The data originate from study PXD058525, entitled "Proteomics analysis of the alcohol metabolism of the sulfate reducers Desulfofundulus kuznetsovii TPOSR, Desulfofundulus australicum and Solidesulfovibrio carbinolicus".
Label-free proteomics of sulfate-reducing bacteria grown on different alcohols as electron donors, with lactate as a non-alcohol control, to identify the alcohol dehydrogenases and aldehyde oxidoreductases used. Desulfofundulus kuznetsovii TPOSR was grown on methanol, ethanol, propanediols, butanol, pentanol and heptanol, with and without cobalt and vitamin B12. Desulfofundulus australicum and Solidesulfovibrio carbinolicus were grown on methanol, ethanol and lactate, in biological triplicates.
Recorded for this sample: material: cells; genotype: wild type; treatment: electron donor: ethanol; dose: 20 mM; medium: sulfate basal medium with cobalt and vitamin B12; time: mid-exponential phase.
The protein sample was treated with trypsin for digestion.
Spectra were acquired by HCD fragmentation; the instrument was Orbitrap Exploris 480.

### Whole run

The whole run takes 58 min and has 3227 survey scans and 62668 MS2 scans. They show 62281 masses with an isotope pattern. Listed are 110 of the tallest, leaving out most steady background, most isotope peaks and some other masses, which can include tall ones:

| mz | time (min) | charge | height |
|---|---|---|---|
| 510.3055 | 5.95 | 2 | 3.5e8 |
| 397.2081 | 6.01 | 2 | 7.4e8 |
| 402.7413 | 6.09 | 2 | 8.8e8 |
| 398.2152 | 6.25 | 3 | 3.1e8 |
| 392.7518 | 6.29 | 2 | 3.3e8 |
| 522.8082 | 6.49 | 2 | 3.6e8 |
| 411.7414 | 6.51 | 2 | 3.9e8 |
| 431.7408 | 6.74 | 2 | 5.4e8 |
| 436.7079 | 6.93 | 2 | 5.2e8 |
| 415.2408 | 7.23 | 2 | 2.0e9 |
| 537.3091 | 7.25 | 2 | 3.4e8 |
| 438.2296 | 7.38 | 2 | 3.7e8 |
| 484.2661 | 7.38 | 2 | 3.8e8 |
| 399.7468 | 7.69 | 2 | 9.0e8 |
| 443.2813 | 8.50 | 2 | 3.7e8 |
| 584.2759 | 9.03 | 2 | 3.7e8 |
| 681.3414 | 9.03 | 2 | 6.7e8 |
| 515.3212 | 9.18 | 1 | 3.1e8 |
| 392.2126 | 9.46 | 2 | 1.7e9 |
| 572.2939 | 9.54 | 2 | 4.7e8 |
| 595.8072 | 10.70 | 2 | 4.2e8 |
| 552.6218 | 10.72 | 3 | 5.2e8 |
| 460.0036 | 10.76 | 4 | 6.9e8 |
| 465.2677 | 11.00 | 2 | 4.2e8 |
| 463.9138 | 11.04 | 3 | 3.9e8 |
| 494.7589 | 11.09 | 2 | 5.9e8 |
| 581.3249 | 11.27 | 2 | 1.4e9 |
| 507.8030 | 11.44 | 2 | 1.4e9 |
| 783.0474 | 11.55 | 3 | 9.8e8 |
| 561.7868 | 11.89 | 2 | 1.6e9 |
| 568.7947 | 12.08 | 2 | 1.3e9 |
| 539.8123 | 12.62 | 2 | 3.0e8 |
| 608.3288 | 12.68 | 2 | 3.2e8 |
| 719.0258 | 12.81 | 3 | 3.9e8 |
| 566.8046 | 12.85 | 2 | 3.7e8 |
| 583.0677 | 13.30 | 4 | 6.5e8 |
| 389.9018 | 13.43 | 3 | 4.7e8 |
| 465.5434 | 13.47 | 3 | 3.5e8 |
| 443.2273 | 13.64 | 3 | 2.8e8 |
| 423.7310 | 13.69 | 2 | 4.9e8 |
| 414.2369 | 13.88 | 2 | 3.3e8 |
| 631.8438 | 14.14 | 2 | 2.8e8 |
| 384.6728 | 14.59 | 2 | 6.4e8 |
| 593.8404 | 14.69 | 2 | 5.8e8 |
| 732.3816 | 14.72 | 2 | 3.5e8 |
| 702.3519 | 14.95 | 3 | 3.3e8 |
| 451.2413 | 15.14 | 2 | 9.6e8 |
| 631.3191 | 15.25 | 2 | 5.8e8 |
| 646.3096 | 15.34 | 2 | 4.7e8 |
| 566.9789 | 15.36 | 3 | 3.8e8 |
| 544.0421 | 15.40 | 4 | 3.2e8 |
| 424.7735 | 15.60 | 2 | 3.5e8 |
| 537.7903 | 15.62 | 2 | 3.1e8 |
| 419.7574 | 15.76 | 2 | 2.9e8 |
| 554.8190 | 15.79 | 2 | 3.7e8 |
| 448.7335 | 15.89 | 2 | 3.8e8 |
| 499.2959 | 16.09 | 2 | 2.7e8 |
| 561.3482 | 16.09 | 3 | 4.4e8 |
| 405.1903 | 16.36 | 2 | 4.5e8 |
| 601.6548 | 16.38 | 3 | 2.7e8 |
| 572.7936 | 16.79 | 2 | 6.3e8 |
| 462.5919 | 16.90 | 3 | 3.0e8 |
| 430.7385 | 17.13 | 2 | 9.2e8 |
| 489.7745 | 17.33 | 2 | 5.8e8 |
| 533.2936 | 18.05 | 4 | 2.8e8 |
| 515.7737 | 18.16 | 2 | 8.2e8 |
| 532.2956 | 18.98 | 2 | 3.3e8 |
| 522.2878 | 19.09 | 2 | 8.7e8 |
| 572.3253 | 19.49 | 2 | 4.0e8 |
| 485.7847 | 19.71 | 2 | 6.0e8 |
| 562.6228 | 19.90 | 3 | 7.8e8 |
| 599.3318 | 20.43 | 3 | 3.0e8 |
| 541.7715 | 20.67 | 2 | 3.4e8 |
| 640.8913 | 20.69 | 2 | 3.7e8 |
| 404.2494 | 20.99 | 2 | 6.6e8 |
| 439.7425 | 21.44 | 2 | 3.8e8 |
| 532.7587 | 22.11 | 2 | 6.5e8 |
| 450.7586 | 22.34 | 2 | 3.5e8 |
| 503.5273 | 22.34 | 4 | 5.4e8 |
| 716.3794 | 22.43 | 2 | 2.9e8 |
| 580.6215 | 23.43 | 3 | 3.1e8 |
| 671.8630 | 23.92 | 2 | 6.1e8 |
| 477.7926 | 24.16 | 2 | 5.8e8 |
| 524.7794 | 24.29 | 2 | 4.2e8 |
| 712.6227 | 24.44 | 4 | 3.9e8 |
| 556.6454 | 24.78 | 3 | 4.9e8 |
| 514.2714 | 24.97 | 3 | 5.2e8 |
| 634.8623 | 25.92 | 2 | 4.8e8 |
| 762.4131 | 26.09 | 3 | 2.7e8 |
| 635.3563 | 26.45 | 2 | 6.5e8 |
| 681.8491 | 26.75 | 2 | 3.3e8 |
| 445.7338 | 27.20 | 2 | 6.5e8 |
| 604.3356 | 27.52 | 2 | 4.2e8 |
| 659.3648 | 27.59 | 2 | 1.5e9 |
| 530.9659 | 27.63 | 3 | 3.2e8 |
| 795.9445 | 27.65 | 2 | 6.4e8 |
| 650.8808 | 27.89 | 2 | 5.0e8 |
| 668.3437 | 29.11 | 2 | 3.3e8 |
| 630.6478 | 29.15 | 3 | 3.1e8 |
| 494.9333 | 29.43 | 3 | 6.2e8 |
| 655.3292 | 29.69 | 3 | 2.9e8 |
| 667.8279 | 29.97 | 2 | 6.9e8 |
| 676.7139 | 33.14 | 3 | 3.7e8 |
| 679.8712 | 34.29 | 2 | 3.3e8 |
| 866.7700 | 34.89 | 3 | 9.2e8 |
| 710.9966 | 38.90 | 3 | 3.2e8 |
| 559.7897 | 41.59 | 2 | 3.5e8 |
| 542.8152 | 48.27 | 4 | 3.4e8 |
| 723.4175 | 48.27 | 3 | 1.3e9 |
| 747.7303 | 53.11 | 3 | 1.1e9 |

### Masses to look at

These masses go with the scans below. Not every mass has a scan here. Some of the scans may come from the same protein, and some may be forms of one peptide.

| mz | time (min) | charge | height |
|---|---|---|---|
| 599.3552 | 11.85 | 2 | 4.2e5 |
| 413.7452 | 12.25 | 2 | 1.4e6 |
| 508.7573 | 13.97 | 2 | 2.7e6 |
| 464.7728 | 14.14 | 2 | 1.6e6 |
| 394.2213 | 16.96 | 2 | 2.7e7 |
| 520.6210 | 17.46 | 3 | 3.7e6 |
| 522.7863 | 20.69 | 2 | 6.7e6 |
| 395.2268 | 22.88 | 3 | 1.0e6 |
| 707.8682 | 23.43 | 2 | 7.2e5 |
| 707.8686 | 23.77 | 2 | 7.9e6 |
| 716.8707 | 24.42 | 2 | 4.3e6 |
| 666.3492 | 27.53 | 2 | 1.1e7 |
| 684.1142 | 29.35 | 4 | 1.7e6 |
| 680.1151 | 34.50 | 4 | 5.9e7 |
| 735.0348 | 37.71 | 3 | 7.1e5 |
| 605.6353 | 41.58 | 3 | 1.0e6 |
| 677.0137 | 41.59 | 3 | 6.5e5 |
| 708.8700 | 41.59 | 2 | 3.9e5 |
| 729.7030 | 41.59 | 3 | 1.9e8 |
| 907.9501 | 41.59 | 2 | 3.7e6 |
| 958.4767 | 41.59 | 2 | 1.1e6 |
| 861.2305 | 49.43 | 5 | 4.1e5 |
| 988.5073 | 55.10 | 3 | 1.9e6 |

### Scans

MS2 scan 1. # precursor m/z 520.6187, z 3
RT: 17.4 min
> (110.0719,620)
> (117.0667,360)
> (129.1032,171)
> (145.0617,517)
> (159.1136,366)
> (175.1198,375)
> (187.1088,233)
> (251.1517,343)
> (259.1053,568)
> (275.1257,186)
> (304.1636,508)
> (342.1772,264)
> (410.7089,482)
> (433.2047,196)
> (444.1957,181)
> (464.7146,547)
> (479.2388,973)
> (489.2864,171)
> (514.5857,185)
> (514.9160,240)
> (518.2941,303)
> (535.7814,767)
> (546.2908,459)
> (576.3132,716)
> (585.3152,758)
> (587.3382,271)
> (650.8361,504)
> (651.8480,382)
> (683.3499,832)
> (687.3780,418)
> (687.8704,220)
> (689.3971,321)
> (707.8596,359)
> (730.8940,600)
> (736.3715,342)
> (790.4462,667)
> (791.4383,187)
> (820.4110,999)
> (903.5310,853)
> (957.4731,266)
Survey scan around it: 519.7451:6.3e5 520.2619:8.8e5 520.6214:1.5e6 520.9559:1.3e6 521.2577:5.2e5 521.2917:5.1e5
ID: VSAENGVLTISGERK
How sure: 0.99
Source protein: Hsp20/alpha crystallin family protein (C3Y92_06050, A0A4P6HJQ2, Solidesulfovibrio carbinolicus)
Peak annotations: 576.3132: y5+; 689.3971: y6+ +I; 790.4462: y7+ +T; 903.5310: y8+ +L; 587.3382: y11++ +NGV; 687.3780: y13++ +AE; 730.8940: y14++ +S; 187.1088: b2+ +VS; 129.1032: y1-H2O+; 159.1136: a2+

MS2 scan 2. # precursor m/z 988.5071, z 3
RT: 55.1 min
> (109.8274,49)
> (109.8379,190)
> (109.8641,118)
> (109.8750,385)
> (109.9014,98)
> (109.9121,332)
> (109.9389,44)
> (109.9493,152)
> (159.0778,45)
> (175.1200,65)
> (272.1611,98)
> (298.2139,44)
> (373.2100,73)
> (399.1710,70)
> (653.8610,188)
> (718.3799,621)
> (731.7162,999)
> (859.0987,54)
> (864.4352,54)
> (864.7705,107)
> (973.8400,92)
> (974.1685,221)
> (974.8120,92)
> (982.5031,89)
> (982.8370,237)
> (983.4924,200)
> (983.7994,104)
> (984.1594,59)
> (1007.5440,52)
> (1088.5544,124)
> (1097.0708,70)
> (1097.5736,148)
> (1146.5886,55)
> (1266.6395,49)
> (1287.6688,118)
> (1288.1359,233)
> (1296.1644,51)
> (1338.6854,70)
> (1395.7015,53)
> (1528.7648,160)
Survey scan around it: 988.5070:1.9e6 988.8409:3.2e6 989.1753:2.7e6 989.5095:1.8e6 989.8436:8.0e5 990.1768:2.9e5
ID: SALTPWDPFRELDELQNRLATMFGR
How sure: 0.90
Source protein: Hsp20/alpha crystallin family protein (C3Y92_06050, A0A4P6HJQ2, Solidesulfovibrio carbinolicus)
Peak annotations: 175.1200: y1+ +R; 653.8610: y11++; 718.3799: y12++ +E; 1097.0708: y18++; 1296.1644: y21++ +PWD; 159.0778: b2+ +SA; 272.1611: b3+ +L; 373.2100: b4+ +T; 1528.7648: b13+; 1088.5544: y18-NH3++; 1395.7015: b12-H2O+; 982.5031: prec-H2O+++; 982.8370: prec-NH3+++; 399.1710: int. PWD; 1097.5736: y18++ iso1

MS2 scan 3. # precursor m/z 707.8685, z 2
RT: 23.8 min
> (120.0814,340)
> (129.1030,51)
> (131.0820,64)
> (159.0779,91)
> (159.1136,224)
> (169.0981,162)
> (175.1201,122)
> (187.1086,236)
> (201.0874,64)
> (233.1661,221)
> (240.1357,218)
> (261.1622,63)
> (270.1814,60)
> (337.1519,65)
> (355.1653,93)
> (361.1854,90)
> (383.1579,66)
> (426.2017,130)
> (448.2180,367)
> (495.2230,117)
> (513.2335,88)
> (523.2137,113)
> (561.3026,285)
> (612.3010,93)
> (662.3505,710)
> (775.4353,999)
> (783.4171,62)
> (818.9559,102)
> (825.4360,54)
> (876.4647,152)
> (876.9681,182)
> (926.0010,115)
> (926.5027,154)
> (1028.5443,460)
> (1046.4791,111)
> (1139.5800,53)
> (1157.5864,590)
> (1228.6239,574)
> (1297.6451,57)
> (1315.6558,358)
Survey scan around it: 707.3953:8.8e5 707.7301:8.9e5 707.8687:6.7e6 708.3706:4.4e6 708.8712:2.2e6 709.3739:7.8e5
ID: VSAEN[Ammonia-loss]GVLTISGER
How sure: 0.70
Competing matches: something else (0.30)
Source protein: Hsp20/alpha crystallin family protein (C3Y92_06050, A0A4P6HJQ2, Solidesulfovibrio carbinolicus), if the peptide is right
Peak annotations: 175.1201: y1+ +R; 361.1854: y3+ +GE; 448.2180: y4+ +S; 561.3026: y5+ +I; 662.3505: y6+ +T; 775.4353: y7+ +L; 1028.5443: y10+ +N[Ammonia-loss]GV; 1157.5864: y11+ +E; 1228.6239: y12+ +A; 1315.6558: y13+ +S; 187.1086: b2+ +VS; 1139.5800: y11-H2O+; 1297.6451: y13-H2O+; 169.0981: b2-H2O+; 240.1357: b3-H2O+; 523.2137: b6-H2O+; 159.1136: a2+; 131.0820: int. SA-CO; 159.0779: int. SA; 201.0874: int. AE; 270.1814: int. GVL; 383.1579: int. EN[Ammonia-loss]GV

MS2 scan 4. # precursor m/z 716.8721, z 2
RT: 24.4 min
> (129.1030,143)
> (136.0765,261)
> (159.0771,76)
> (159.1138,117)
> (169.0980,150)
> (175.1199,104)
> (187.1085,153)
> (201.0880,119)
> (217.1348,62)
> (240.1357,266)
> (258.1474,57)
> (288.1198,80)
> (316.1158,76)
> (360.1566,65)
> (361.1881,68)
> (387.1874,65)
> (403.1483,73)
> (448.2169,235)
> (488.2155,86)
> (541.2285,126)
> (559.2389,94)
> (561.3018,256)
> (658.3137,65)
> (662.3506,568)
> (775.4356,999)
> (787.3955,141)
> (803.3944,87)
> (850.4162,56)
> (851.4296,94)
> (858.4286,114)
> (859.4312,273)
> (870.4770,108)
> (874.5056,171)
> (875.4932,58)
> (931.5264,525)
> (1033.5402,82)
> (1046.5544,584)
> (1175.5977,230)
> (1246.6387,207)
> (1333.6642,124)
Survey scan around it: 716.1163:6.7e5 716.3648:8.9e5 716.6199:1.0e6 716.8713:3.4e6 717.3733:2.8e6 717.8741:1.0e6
ID: VSAEN[Deamidated]GVLTISGER
How sure: 0.99
Source protein: Hsp20/alpha crystallin family protein (C3Y92_06050, A0A4P6HJQ2, Solidesulfovibrio carbinolicus)
Peak annotations: 175.1199: y1+ +R; 361.1881: y3+ +GE; 448.2169: y4+ +S; 561.3018: y5+ +I; 662.3506: y6+ +T; 775.4356: y7+ +L; 874.5056: y8+ +V; 931.5264: y9+ +G; 1046.5544: y10+ +N[Deamidated]; 1175.5977: y11+ +E; 1246.6387: y12+ +A; 1333.6642: y13+ +S; 187.1085: b2+ +VS; 258.1474: b3+ +A; 387.1874: b4+ +E; 559.2389: b6+ +N[Deamidated]G; 658.3137: b7+ +V; 169.0980: b2-H2O+; 240.1357: b3-H2O+; 541.2285: b6-H2O+; 159.1138: a2+; 159.0771: int. SA; 201.0880: int. AE; 288.1198: int. SAE; 316.1158: int. AEN[Deamidated]; 403.1483: int. SAEN[Deamidated]

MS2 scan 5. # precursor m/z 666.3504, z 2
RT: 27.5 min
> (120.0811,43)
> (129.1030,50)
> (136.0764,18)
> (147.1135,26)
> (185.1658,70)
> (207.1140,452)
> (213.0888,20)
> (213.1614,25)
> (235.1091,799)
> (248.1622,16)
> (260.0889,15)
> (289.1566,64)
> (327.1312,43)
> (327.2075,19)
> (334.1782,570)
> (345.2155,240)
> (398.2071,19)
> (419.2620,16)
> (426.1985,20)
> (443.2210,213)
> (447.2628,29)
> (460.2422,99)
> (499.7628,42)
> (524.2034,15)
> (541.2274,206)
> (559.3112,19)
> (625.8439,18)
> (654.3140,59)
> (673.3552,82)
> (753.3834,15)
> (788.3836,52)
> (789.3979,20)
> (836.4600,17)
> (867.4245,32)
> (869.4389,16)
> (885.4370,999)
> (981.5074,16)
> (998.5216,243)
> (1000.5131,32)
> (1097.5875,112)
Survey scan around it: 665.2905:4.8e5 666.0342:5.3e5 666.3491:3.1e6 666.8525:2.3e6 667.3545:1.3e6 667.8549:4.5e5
ID: SFVLPDNVDPTK
How sure: 0.99
Source protein: Hsp20/alpha crystallin family protein (C3Y92_06050, A0A4P6HJQ2, Solidesulfovibrio carbinolicus)
Peak annotations: 147.1135: y1+ +K; 248.1622: y2+ +T; 345.2155: y3+ +P; 460.2422: y4+ +D; 559.3112: y5+ +V; 673.3552: y6+ +N; 788.3836: y7+ +D; 885.4370: y8+ +P; 443.2210: y8++; 998.5216: y9+ +L; 499.7628: y9++; 1097.5875: y10+ +V; 235.1091: b2+ +SF; 334.1782: b3+ +V; 447.2628: b4+ +L; 129.1030: y1-H2O+; 327.2075: y3-H2O+; 867.4245: y8-H2O+; 207.1140: a2+; 185.1658: int. VL-CO; 213.0888: int. PD; 213.1614: int. VL; 327.1312: int. PDN; 426.1985: int. PDNV; 541.2274: int. PDNVD; 120.0811: imm(F)

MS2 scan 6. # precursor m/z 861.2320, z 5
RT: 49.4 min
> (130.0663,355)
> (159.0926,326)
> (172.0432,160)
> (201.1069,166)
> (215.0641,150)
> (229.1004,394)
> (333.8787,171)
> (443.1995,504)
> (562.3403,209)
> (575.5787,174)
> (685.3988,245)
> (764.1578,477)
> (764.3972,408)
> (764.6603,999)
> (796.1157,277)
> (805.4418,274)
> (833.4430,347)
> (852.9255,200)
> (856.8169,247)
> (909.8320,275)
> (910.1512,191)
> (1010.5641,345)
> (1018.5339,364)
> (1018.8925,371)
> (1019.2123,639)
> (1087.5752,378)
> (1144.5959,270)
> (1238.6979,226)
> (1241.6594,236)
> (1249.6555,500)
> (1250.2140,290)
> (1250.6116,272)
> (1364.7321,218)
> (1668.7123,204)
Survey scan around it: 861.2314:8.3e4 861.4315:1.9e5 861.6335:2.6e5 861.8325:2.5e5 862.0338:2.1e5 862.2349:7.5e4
ID: TGNEAMTTADWAPMVDISEDENAFLLKLDLPEVPKDAVR
How sure: 0.60
Competing matches: something else (0.40)
Source protein: Hsp20/alpha crystallin family protein (C3Y92_06050, A0A4P6HJQ2, Solidesulfovibrio carbinolicus), if the peptide is right
Peak annotations: 685.3988: y6+; 1010.5641: y9+ +PEV; 1249.6555: y22++; 833.4430: y22+++; 1018.5339: y27+++; 443.1995: int. PMVD; 159.0926: imm(W)

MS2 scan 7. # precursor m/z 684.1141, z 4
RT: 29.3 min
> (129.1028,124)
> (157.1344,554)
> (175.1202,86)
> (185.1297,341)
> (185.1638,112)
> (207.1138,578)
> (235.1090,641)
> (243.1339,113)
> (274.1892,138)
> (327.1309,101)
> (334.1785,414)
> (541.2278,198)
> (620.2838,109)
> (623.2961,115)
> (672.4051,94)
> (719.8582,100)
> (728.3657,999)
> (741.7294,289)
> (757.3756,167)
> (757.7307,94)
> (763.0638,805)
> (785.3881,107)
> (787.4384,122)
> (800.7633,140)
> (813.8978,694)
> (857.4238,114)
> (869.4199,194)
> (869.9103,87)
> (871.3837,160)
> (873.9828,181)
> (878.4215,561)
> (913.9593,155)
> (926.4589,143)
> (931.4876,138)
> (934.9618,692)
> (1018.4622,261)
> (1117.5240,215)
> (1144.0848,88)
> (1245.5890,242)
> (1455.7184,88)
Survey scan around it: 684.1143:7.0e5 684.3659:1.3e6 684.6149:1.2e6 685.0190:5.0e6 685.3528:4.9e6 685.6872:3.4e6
Against scan 5, the neutral mass is about 1401.74 Da heavier. Recurring here: scan 5's b2+ and b3+. Shifted by that mass, divided by the ion's charge: scan 5's y8++ to 1144.0848 (y21++ here).
ID: SFVLPDNVDPTKVTASM[Oxidation]KDGVLEVR
How sure: 0.90
Source protein: Hsp20/alpha crystallin family protein (C3Y92_06050, A0A4P6HJQ2, Solidesulfovibrio carbinolicus)
Peak annotations: 175.1202: y1+ +R; 274.1892: y2+ +V; 672.4051: y6+; 787.4384: y7+ +D; 873.9828: y16++; 931.4876: y17++ +D; 1144.0848: y21++; 763.0638: y21+++; 800.7633: y22+++ +L; 235.1090: b2+ +SF; 334.1785: b3+ +V; 207.1138: a2+; 327.1309: int. PDN; 541.2278: int. PDNVD
Probable second peptide in the scan: AILEGNPIQVFNHGQMER (3+, m/z 685.02): 185.1297: b2+; 620.2838: y5+; 1018.4622: y8+; 1117.5240: y9+; 1245.5890: y10+; 1455.7184: y12+

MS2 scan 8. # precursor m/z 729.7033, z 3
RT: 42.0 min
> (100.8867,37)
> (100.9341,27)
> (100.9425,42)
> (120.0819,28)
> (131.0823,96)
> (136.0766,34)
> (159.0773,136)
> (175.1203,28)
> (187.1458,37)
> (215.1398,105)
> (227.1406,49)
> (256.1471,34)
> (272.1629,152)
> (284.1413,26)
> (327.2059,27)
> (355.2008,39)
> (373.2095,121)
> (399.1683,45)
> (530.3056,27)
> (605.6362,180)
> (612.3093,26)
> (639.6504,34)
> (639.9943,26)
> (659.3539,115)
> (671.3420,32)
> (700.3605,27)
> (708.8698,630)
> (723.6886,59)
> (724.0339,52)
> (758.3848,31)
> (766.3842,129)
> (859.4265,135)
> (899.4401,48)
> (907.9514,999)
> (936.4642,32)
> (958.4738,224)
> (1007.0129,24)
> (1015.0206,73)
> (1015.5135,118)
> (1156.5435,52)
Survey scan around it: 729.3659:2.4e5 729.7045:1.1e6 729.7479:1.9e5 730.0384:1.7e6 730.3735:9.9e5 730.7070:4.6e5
Compared with scan 2, the neutral mass is about 776.41 Da lighter. The peaks in common include scan 2's b2+, b3+, b4+ and y1+. Moved by the same mass, divided by the ion's charge: that scan's y18++ to 708.8698 (y11++ here), y21++ to 907.9514 (y14++ here).
ID: SALTPWDPFRELDELQNR
How sure: 0.99
Source protein: Hsp20/alpha crystallin family protein (C3Y92_06050, A0A4P6HJQ2, Solidesulfovibrio carbinolicus)
Peak annotations: 175.1203: y1+ +R; 530.3056: y4+ +LQN; 659.3539: y5+ +E; 708.8698: y11++; 766.3842: y12++ +D; 859.4265: y13++ +W; 907.9514: y14++ +P; 958.4738: y15++ +T; 1015.0206: y16++ +L; 159.0773: b2+ +SA; 272.1629: b3+ +L; 373.2095: b4+ +T; 700.3605: y11-NH3++; 899.4401: y14-NH3++; 355.2008: b4-H2O+; 131.0823: a2+; 724.0339: prec-NH3+++; 187.1458: int. LT-CO; 215.1398: int. LT; 256.1471: int. PW-CO; 284.1413: int. PW; 399.1683: int. PWD; 758.3848: int. PFRELD; 120.0819: imm(F); 1015.5135: y16++ iso1

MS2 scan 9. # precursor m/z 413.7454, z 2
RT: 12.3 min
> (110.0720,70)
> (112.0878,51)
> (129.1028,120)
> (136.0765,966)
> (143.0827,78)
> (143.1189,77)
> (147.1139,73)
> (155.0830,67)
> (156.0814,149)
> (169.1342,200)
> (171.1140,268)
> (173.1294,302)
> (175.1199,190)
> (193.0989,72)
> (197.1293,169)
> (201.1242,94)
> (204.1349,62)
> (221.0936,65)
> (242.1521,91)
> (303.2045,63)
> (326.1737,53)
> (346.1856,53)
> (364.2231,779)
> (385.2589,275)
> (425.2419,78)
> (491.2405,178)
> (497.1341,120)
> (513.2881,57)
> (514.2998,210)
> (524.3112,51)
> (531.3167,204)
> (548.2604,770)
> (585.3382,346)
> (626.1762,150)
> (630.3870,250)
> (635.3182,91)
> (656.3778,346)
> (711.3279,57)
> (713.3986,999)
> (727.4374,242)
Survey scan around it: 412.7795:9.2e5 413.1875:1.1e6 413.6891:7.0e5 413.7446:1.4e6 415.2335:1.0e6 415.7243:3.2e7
ID: LGAAEPLR
How sure: 0.99
Source protein: PD-(D/E)XK nuclease family protein (C3Y92_04905, A0A4P6HJ60, Solidesulfovibrio carbinolicus)
Peak annotations: 175.1199: y1+ +R; 385.2589: y3+ +PL; 514.2998: y4+ +E; 585.3382: y5+ +A; 656.3778: y6+ +A; 713.3986: y7+ +G; 171.1140: b2+ +LG; 242.1521: b3+ +A; 143.1189: a2+; 112.0878: imm(R-NH3)
Probable second peptide in the scan: VPVEVVGK (2+, m/z 413.76): 147.1139: y1+; 197.1293: b2+; 204.1349: y2+; 303.2045: y3+; 425.2419: b4+; 524.3112: b5+; 531.3167: y5+; 630.3870: y6+; 727.4374: y7+

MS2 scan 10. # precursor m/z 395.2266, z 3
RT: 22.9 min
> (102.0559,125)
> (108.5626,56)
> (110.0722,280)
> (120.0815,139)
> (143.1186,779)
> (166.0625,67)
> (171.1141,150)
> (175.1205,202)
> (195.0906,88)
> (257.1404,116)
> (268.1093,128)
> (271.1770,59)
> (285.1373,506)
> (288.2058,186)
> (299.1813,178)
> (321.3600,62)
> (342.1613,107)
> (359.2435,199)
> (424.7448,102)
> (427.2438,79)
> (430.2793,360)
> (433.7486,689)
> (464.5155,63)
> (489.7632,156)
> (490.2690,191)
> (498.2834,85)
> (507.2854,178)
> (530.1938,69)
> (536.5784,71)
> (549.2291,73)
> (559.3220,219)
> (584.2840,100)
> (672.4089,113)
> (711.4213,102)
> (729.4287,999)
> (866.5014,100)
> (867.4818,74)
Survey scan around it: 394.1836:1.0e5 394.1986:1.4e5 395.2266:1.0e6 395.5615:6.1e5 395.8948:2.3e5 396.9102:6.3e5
ID: AVFHGLEAAIR
How sure: 0.99
Source protein: PD-(D/E)XK nuclease family protein (C3Y92_04905, A0A4P6HJ60, Solidesulfovibrio carbinolicus)
Peak annotations: 175.1205: y1+ +R; 288.2058: y2+ +I; 359.2435: y3+ +A; 430.2793: y4+ +A; 559.3220: y5+ +E; 672.4089: y6+ +L; 729.4287: y7+ +G; 866.5014: y8+ +H; 433.7486: y8++; 507.2854: y9++ +F; 171.1141: b2+ +AV; 271.1770: y2-NH3+; 711.4213: y7-H2O+; 424.7448: y8-H2O++; 498.2834: y9-H2O++; 143.1186: a2+; 195.0906: int. HG; 257.1404: int. FH-CO; 285.1373: int. FH; 342.1613: int. FHG; 102.0559: imm(E); 110.0722: imm(H); 120.0815: imm(F)

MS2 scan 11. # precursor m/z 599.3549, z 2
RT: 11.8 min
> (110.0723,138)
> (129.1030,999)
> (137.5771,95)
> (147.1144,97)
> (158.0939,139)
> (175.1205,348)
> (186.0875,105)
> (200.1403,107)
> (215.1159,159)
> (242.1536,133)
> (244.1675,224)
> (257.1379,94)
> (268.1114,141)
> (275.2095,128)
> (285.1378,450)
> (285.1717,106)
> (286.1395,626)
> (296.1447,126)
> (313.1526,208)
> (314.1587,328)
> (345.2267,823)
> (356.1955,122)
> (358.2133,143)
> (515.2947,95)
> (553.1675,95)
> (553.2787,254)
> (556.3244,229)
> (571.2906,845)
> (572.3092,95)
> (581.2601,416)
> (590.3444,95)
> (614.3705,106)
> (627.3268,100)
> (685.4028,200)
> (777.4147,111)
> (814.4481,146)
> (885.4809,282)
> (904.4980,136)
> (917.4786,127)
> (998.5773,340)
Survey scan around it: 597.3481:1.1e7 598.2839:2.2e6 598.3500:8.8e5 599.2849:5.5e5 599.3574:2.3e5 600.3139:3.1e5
ID: AKLAEAVAATPR
How sure: 0.98
Source protein: PD-(D/E)XK nuclease family protein (C3Y92_04905, A0A4P6HJ60, Solidesulfovibrio carbinolicus)
Peak annotations: 175.1205: y1+ +R; 515.2947: y5+; 614.3705: y6+ +V; 685.4028: y7+ +A; 814.4481: y8+ +E; 885.4809: y9+ +A; 998.5773: y10+ +L; 200.1403: b2+ +AK; 158.0939: y1-NH3+; 356.1955: y3-NH3+; 590.3444: prec-H2O++; 242.1536: int. AVA

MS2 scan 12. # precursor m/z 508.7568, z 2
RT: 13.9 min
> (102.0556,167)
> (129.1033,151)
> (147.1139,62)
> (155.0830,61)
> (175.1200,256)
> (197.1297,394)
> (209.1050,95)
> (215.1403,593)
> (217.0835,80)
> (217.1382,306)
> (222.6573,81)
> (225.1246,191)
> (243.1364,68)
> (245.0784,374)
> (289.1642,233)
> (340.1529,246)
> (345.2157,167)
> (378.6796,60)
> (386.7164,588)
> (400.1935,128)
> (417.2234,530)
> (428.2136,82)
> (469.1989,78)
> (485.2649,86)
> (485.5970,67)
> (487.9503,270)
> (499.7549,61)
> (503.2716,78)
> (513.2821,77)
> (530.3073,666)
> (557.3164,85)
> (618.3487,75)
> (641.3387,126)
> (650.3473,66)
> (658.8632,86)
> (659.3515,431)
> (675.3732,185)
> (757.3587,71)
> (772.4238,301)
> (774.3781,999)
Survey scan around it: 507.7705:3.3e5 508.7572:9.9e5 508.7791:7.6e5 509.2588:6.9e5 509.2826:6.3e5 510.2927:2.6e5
Compared with scan 8, the neutral mass is about 1170.59 Da lighter. Shared peaks include that scan's y1+, y4+ and y5+.
ID: ELDELQNR
How sure: 0.99
Source protein: Hsp20/alpha crystallin family protein (C3Y92_06050, A0A4P6HJQ2, Solidesulfovibrio carbinolicus)
Peak annotations: 175.1200: y1+ +R; 289.1642: y2+ +N; 417.2234: y3+ +Q; 530.3073: y4+ +L; 659.3515: y5+ +E; 774.3781: y6+ +D; 243.1364: b2+ +EL; 400.1935: y3-NH3+; 513.2821: y4-NH3+; 641.3387: y5-H2O+; 757.3587: y6-NH3+; 225.1246: b2-H2O+; 340.1529: b3-H2O+; 469.1989: b4-H2O+; 102.0556: a1+; 215.1403: a2+; 499.7549: prec-H2O++; 217.0835: int. DE-CO; 245.0784: int. DE
Probable second peptide in the scan: MLPGSSVPTK (2+, m/z 508.78): 147.1139: y1+; 345.2157: y3+; 618.3487: y6+; 675.3732: y7+; 772.4238: y8+

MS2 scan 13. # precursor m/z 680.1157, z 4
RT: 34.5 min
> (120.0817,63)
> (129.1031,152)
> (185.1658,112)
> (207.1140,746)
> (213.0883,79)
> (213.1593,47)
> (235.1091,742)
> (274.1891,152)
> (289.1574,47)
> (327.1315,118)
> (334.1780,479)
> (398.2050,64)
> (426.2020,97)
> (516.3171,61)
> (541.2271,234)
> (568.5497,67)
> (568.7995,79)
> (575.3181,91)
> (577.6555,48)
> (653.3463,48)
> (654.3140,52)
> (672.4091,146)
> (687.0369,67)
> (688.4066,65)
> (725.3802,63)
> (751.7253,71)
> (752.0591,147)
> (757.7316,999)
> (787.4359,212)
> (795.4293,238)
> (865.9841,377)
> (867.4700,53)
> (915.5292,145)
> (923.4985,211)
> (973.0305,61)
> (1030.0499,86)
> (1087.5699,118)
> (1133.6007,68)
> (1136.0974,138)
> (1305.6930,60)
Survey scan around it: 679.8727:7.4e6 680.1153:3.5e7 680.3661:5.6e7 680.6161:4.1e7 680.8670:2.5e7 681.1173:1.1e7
Compared with scan 7, the neutral mass is about 15.99 Da lighter. Recurring here: scan 7's b2+, b3+, y2+, y6+ and y7+. Moved by the same mass, divided by the ion's charge: scan 7's y16++ to 865.9841, y17++ to 923.4985, y21++ to 1136.0974, y21+++ to 757.7316, y22+++ to 795.4293.
ID: SFVLPDNVDPTKVTASMKDGVLEVR
How sure: 0.99
Source protein: Hsp20/alpha crystallin family protein (C3Y92_06050, A0A4P6HJQ2, Solidesulfovibrio carbinolicus)
Peak annotations: 274.1891: y2+ +VR; 516.3171: y4+ +LE; 672.4091: y6+ +GV; 787.4359: y7+ +D; 915.5292: y8+ +K; 1133.6007: y10+ +SM; 1305.6930: y12+ +TA; 653.3463: y12++; 865.9841: y16++; 577.6555: y16+++; 923.4985: y17++ +D; 973.0305: y18++ +V; 1030.0499: y19++ +N; 687.0369: y19+++; 1087.5699: y20++ +D; 725.3802: y20+++; 1136.0974: y21++ +P; 757.7316: y21+++; 795.4293: y22+++ +L; 235.1091: b2+ +SF; 334.1780: b3+ +V; 207.1140: a2+; 185.1658: int. VL-CO; 213.0883: int. PD; 213.1593: int. VL; 327.1315: int. PDN; 426.2020: int. PDNV; 541.2271: int. PDNVD; 120.0817: imm(F)

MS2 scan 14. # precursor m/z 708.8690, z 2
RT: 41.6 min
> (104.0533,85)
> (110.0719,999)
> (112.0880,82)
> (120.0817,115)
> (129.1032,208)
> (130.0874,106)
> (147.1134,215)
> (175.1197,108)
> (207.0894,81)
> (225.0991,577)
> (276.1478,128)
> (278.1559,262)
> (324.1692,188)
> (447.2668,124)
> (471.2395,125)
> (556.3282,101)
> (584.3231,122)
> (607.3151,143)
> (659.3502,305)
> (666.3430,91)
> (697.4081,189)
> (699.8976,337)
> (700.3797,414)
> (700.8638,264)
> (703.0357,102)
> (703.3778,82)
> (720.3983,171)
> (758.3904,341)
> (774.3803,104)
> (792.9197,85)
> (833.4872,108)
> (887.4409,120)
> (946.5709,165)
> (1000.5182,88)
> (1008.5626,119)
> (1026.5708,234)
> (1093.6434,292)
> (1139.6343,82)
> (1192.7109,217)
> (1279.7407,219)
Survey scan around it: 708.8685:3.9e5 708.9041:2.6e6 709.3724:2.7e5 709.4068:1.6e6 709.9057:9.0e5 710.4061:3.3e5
Against scan 12, this peptide measures about 400.22 Da heavier. Shared peaks include scan 12's y1+, y5+ and y6+.
ID: PFRELDELQNR
How sure: 0.90
Source protein: Hsp20/alpha crystallin family protein (C3Y92_06050, A0A4P6HJQ2, Solidesulfovibrio carbinolicus)
Peak annotations: 175.1197: y1+ +R; 659.3502: y5+; 774.3803: y6+ +D; 758.3904: b6+; 887.4409: b7+ +E; 1000.5182: b8+ +L; 112.0880: imm(R-NH3); 120.0817: imm(F)

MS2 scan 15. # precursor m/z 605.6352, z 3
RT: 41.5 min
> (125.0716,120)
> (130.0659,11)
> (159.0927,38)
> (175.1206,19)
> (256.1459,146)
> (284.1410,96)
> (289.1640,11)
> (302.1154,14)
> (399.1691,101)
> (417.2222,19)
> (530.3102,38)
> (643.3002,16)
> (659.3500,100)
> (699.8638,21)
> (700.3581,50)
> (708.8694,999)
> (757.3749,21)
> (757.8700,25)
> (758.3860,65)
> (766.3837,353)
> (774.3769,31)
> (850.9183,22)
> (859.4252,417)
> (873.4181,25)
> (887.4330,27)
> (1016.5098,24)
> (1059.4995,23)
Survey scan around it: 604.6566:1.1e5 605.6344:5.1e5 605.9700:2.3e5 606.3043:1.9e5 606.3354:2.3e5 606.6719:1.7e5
Compared with scan 8, the neutral mass is about 372.20 Da lighter. The two peak together, so the shorter may have broken off the longer in the ion source. Recurring here: that scan's y1+, y4+, y5+, y11++, y12++ and y13++.
ID: PWDPFRELDELQNR
How sure: 0.99
Source protein: Hsp20/alpha crystallin family protein (C3Y92_06050, A0A4P6HJQ2, Solidesulfovibrio carbinolicus)
Peak annotations: 175.1206: y1+ +R; 289.1640: y2+ +N; 417.2222: y3+ +Q; 530.3102: y4+ +L; 659.3500: y5+ +E; 774.3769: y6+ +D; 1016.5098: y8+ +EL; 708.8694: y11++ +PFR; 766.3837: y12++ +D; 859.4252: y13++ +W; 284.1410: b2+ +PW; 399.1691: b3+ +D; 643.3002: b5+ +PF; 699.8638: y11-H2O++; 700.3581: y11-NH3++; 757.3749: y12-H2O++; 757.8700: y12-NH3++; 850.9183: y13-NH3++; 256.1459: a2+; 302.1154: int. WD; 758.3860: int. PFRELD; 159.0927: imm(W)

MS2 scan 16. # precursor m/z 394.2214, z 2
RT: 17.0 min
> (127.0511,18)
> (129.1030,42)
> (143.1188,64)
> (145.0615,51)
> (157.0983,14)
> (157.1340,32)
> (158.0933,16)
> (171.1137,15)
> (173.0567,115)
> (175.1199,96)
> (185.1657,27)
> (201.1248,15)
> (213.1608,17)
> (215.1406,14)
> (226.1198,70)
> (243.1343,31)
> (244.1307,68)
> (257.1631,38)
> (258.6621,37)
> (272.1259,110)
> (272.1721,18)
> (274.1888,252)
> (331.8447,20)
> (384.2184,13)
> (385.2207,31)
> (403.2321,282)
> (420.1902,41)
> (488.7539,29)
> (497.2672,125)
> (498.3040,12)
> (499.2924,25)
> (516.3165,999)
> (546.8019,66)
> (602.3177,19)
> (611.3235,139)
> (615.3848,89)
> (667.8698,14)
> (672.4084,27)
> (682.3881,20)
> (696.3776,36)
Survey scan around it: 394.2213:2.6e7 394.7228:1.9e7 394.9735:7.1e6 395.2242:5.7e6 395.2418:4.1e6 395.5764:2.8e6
Relative to scan 13, this peptide measures about 1930.01 Da lighter. Shared peaks include that scan's y2+, y4+ and y6+.
ID: DGVLEVR
How sure: 0.99
Source protein: Hsp20/alpha crystallin family protein (C3Y92_06050, A0A4P6HJQ2, Solidesulfovibrio carbinolicus)
Peak annotations: 175.1199: y1+ +R; 274.1888: y2+ +V; 403.2321: y3+ +E; 516.3165: y4+ +L; 258.6621: y4++; 615.3848: y5+ +V; 672.4084: y6+ +G; 173.0567: b2+ +DG; 272.1259: b3+ +V; 158.0933: y1-NH3+; 257.1631: y2-NH3+; 385.2207: y3-H2O+; 498.3040: y4-H2O+; 499.2924: y4-NH3+; 145.0615: a2+; 244.1307: a3+; 129.1030: int. GV-CO; 157.0983: int. GV; 185.1657: int. VL-CO; 213.1608: int. VL; 215.1406: int. LE-CO; 243.1343: int. LE

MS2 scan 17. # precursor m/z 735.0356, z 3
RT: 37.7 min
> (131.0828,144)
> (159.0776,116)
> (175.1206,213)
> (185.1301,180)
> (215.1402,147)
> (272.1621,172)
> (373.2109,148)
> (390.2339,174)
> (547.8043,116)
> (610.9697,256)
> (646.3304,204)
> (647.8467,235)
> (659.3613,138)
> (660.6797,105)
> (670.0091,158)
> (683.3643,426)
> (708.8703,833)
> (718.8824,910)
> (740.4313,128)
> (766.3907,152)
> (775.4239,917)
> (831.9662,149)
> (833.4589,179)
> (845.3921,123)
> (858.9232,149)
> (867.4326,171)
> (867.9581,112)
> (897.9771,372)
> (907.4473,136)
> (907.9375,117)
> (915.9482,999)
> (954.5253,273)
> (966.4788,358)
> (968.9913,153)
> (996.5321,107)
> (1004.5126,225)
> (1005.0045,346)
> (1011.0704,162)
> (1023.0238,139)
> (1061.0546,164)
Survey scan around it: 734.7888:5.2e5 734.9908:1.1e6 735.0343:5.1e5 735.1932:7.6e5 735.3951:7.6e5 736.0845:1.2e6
ID: SALTPW[Oxidation]DPFRELDELQNR
How sure: 0.40
Competing matches: something else (0.60)
Source protein: Hsp20/alpha crystallin family protein (C3Y92_06050, A0A4P6HJQ2, Solidesulfovibrio carbinolicus), if the peptide is right
Peak annotations: 175.1206: y1+ +R; 659.3613: y5+; 708.8703: y11++; 766.3907: y12++ +D; 867.4326: y13++ +W[Oxidation]; 915.9482: y14++ +P; 966.4788: y15++ +T; 1023.0238: y16++ +L; 159.0776: b2+ +SA; 272.1621: b3+ +L; 373.2109: b4+ +T; 907.4473: y14-NH3++; 131.0828: a2+

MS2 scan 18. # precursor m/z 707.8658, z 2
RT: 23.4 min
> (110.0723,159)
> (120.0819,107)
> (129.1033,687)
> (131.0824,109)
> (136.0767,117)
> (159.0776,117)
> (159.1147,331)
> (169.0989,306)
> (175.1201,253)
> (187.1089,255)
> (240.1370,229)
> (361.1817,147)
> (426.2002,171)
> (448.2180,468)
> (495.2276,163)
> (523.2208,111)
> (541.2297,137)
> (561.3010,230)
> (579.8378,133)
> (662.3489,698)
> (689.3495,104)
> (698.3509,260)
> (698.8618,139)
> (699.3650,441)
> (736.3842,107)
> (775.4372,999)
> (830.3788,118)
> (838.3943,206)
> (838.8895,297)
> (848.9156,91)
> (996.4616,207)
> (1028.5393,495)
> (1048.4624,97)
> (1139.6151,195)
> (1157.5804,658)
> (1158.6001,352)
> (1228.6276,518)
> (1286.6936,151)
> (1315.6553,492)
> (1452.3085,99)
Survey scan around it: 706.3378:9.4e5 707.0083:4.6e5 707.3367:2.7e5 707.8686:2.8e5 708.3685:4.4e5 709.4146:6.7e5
Relative to scan 4, this peptide measures about 18.01 Da lighter. The peaks in common include that scan's b2+, y1+, y3+, y4+, y5+, y6+ and y7+. Shifted by that mass: scan 4's b6+ to 541.2297, y10+ to 1028.5393, y11+ to 1157.5804, y12+ to 1228.6276, y13+ to 1315.6553.
ID: VSAEN[Ammonia-loss]GVLTISGER
How sure: 0.70
Competing matches: something else (0.30)
Source protein: Hsp20/alpha crystallin family protein (C3Y92_06050, A0A4P6HJQ2, Solidesulfovibrio carbinolicus), if the peptide is right
Peak annotations: 175.1201: y1+ +R; 361.1817: y3+ +GE; 448.2180: y4+ +S; 561.3010: y5+ +I; 662.3489: y6+ +T; 775.4372: y7+ +L; 1028.5393: y10+ +N[Ammonia-loss]GV; 1157.5804: y11+ +E; 1228.6276: y12+ +A; 1315.6553: y13+ +S; 187.1089: b2+ +VS; 541.2297: b6+; 169.0989: b2-H2O+; 240.1370: b3-H2O+; 523.2208: b6-H2O+; 159.1147: a2+; 698.8618: prec-H2O++; 131.0824: int. SA-CO; 159.0776: int. SA

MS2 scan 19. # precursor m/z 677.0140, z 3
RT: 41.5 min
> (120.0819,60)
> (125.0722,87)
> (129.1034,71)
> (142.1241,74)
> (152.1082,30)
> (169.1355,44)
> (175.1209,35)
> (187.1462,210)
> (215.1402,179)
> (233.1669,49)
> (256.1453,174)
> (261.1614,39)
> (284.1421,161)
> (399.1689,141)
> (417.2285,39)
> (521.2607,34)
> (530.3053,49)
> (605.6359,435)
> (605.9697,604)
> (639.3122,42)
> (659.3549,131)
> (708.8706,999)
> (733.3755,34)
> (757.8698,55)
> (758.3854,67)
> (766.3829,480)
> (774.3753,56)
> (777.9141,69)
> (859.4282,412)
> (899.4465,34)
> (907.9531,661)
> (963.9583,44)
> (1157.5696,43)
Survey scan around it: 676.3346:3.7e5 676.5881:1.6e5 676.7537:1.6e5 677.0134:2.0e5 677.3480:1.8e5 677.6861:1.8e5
Against scan 8, this peptide measures about 158.07 Da lighter. The two peak together, so the shorter may have broken off the longer in the ion source. Shared peaks include scan 8's y1+, y4+, y5+, y11++, y12++, y13++ and y14++. Moved by the same mass: that scan's b4+ to 215.1402 (b2+ here).
ID: LTPWDPFRELDELQNR
How sure: 0.99
Source protein: Hsp20/alpha crystallin family protein (C3Y92_06050, A0A4P6HJQ2, Solidesulfovibrio carbinolicus)
Peak annotations: 175.1209: y1+ +R; 417.2285: y3+ +QN; 530.3053: y4+ +L; 659.3549: y5+ +E; 774.3753: y6+ +D; 708.8706: y11++; 766.3829: y12++ +D; 859.4282: y13++ +W; 907.9531: y14++ +P; 605.6359: y14+++; 215.1402: b2+ +LT; 757.8698: y12-NH3++; 899.4465: y14-NH3++; 187.1462: a2+; 256.1453: int. PW-CO; 284.1421: int. PW; 399.1689: int. PWD; 758.3854: int. PFRELD; 120.0819: imm(F); 605.9697: y14+++ iso1

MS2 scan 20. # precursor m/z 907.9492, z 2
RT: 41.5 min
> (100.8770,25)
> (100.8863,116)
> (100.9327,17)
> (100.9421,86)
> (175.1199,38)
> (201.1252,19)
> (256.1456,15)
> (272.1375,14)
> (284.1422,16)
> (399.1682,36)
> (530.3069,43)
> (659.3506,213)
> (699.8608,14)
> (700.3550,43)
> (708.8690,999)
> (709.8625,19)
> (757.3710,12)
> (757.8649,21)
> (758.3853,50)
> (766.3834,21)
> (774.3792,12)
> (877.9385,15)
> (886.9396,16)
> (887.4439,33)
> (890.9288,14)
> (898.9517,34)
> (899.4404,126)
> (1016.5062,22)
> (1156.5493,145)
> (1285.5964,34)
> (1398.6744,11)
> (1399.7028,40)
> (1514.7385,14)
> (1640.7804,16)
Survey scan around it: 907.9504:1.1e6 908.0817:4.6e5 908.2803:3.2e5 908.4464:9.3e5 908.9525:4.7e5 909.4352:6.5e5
The same neutral mass as scan 15, at another charge and at about the same time. Recurring here: that scan's b3+, y1+, y4+, y5+, y6+, y8+, y11++ and y12++.
ID: PWDPFRELDELQNR
How sure: 0.99
Source protein: Hsp20/alpha crystallin family protein (C3Y92_06050, A0A4P6HJQ2, Solidesulfovibrio carbinolicus)
Peak annotations: 175.1199: y1+ +R; 530.3069: y4+ +LQN; 659.3506: y5+ +E; 774.3792: y6+ +D; 1016.5062: y8+ +EL; 708.8690: y11++ +PFR; 766.3834: y12++ +D; 284.1422: b2+ +PW; 399.1682: b3+ +D; 1156.5493: b9+; 1285.5964: b10+ +E; 1398.6744: b11+ +L; 1640.7804: b13+ +QN; 272.1375: y2-NH3+; 1399.7028: y11-NH3+; 699.8608: y11-H2O++; 700.3550: y11-NH3++; 1514.7385: y12-NH3+; 757.3710: y12-H2O++; 757.8649: y12-NH3++; 256.1456: a2+; 898.9517: prec-H2O++; 899.4404: prec-NH3++; 758.3853: int. PFRELD

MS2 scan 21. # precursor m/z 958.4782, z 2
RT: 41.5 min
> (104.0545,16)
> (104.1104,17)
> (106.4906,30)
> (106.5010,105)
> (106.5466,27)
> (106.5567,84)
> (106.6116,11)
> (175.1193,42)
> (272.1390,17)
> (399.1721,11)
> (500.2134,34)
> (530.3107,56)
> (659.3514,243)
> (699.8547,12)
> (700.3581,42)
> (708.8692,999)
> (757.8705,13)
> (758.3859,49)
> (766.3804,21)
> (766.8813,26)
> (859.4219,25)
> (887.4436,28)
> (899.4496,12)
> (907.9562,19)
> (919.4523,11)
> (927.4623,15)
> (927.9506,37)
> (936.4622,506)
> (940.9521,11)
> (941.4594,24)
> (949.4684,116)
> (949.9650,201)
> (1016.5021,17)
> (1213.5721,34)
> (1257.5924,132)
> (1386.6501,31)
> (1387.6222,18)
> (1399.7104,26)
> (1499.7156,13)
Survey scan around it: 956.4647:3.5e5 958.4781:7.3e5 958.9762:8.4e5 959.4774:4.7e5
Against scan 20, the neutral mass is about 101.06 Da heavier. The two peak together, so the shorter may have broken off the longer in the ion source. Recurring here: that scan's y1+, y4+, y5+, y8+, y11++ and y12++. Shifted by that mass: scan 20's b3+ to 500.2134 (b4+ here), b9+ to 1257.5924 (b10+ here), b10+ to 1386.6501 (b11+ here), b11+ to 1499.7156 (b12+ here).
ID: TPWDPFRELDELQNR
How sure: 0.99
Source protein: Hsp20/alpha crystallin family protein (C3Y92_06050, A0A4P6HJQ2, Solidesulfovibrio carbinolicus)
Peak annotations: 175.1193: y1+ +R; 530.3107: y4+ +LQN; 659.3514: y5+ +E; 887.4436: y7+ +LD; 1016.5021: y8+ +E; 708.8692: y11++ +PFR; 766.3804: y12++ +D; 859.4219: y13++ +W; 907.9562: y14++ +P; 500.2134: b4+; 1257.5924: b10+; 1386.6501: b11+ +E; 1499.7156: b12+ +L; 272.1390: y2-NH3+; 1399.7104: y11-NH3+; 699.8547: y11-H2O++; 700.3581: y11-NH3++; 757.8705: y12-NH3++; 949.4684: prec-H2O++; 949.9650: prec-NH3++; 758.3859: int. PFRELD; 766.8813: y12++ iso1

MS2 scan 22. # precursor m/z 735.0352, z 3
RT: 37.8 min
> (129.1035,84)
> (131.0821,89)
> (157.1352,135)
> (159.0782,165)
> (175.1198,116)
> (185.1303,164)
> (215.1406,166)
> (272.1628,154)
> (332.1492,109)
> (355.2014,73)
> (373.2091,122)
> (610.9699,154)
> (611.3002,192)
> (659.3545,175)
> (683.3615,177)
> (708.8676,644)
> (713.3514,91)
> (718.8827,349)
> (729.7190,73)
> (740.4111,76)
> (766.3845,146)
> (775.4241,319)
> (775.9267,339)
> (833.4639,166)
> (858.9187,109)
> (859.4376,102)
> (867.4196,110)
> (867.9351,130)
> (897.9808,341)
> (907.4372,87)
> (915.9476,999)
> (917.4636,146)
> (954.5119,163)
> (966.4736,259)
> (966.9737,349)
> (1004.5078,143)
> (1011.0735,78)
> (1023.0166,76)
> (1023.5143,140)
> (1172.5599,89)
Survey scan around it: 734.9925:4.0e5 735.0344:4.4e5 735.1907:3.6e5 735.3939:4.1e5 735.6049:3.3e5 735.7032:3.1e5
ID: SALTPW[Oxidation]DPFRELDELQNR
How sure: 0.40
Competing matches: something else (0.60)
Source protein: Hsp20/alpha crystallin family protein (C3Y92_06050, A0A4P6HJQ2, Solidesulfovibrio carbinolicus), if the peptide is right
Peak annotations: 175.1198: y1+ +R; 659.3545: y5+; 708.8676: y11++; 766.3845: y12++ +D; 867.4196: y13++ +W[Oxidation]; 915.9476: y14++ +P; 966.4736: y15++ +T; 1023.0166: y16++ +L; 159.0782: b2+ +SA; 272.1628: b3+ +L; 373.2091: b4+ +T; 858.9187: y13-NH3++; 907.4372: y14-NH3++; 355.2014: b4-H2O+; 131.0821: a2+; 157.1352: int. AL-CO; 185.1303: int. AL; 215.1406: int. LT; 966.9737: y15++ iso1; 1023.5143: y16++ iso1

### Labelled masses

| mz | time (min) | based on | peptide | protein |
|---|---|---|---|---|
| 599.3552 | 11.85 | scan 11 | AKLAEAVAATPR | PD-(D/E)XK nuclease family protein (A0A4P6HJ60) |
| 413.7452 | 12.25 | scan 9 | LGAAEPLR | PD-(D/E)XK nuclease family protein (A0A4P6HJ60) |
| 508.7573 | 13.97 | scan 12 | ELDELQNR | Hsp20/alpha crystallin family protein (A0A4P6HJQ2) |
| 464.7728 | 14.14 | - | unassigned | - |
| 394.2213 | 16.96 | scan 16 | DGVLEVR | Hsp20/alpha crystallin family protein (A0A4P6HJQ2) |
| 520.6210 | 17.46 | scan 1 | VSAENGVLTISGERK | Hsp20/alpha crystallin family protein (A0A4P6HJQ2) |
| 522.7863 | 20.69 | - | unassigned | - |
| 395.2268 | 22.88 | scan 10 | AVFHGLEAAIR | PD-(D/E)XK nuclease family protein (A0A4P6HJ60) |
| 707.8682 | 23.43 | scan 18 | VSAEN[Ammonia-loss]GVLTISGER (uncertain) | Hsp20/alpha crystallin family protein (A0A4P6HJQ2), if the peptide is right |
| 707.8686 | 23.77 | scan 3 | VSAEN[Ammonia-loss]GVLTISGER (uncertain) | Hsp20/alpha crystallin family protein (A0A4P6HJQ2), if the peptide is right |
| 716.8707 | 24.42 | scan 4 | VSAEN[Deamidated]GVLTISGER | Hsp20/alpha crystallin family protein (A0A4P6HJQ2) |
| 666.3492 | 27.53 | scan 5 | SFVLPDNVDPTK | Hsp20/alpha crystallin family protein (A0A4P6HJQ2) |
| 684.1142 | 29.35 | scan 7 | SFVLPDNVDPTKVTASM[Oxidation]KDGVLEVR | Hsp20/alpha crystallin family protein (A0A4P6HJQ2) |
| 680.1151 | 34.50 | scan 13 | SFVLPDNVDPTKVTASMKDGVLEVR | Hsp20/alpha crystallin family protein (A0A4P6HJQ2) |
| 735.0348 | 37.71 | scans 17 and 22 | SALTPW[Oxidation]DPFRELDELQNR (only a guess) | Hsp20/alpha crystallin family protein (A0A4P6HJQ2), if the peptide is right |
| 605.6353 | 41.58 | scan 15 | PWDPFRELDELQNR | Hsp20/alpha crystallin family protein (A0A4P6HJQ2) |
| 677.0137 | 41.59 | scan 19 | LTPWDPFRELDELQNR | Hsp20/alpha crystallin family protein (A0A4P6HJQ2) |
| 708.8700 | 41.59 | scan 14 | PFRELDELQNR | Hsp20/alpha crystallin family protein (A0A4P6HJQ2) |
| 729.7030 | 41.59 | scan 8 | SALTPWDPFRELDELQNR | Hsp20/alpha crystallin family protein (A0A4P6HJQ2) |
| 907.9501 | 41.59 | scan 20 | PWDPFRELDELQNR | Hsp20/alpha crystallin family protein (A0A4P6HJQ2) |
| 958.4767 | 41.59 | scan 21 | TPWDPFRELDELQNR | Hsp20/alpha crystallin family protein (A0A4P6HJQ2) |
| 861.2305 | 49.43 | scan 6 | TGNEAMTTADWAPMVDISEDENAFLLKLDLPEVPKDAVR (uncertain) | Hsp20/alpha crystallin family protein (A0A4P6HJQ2), if the peptide is right |
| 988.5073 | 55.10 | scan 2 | SALTPWDPFRELDELQNRLATMFGR | Hsp20/alpha crystallin family protein (A0A4P6HJQ2) |

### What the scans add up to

- Scans 1, 2, 4, 5, 7, 8, 12, 13, 14, 15, 16, 19, 20 and 21: 12 peptides of Hsp20/alpha crystallin family protein (C3Y92_06050, A0A4P6HJQ2, Solidesulfovibrio carbinolicus). These scans cover residues 2-26, 74-88 and 111-135 of its 152 residues. Scans 3, 6, 17, 18 and 22 may belong here too.
- Scans 9, 10 and 11: 3 peptides of PD-(D/E)XK nuclease family protein (C3Y92_04905, A0A4P6HJ60, Solidesulfovibrio carbinolicus). These scans cover residues 410-428 and 809-820 of its 996 residues.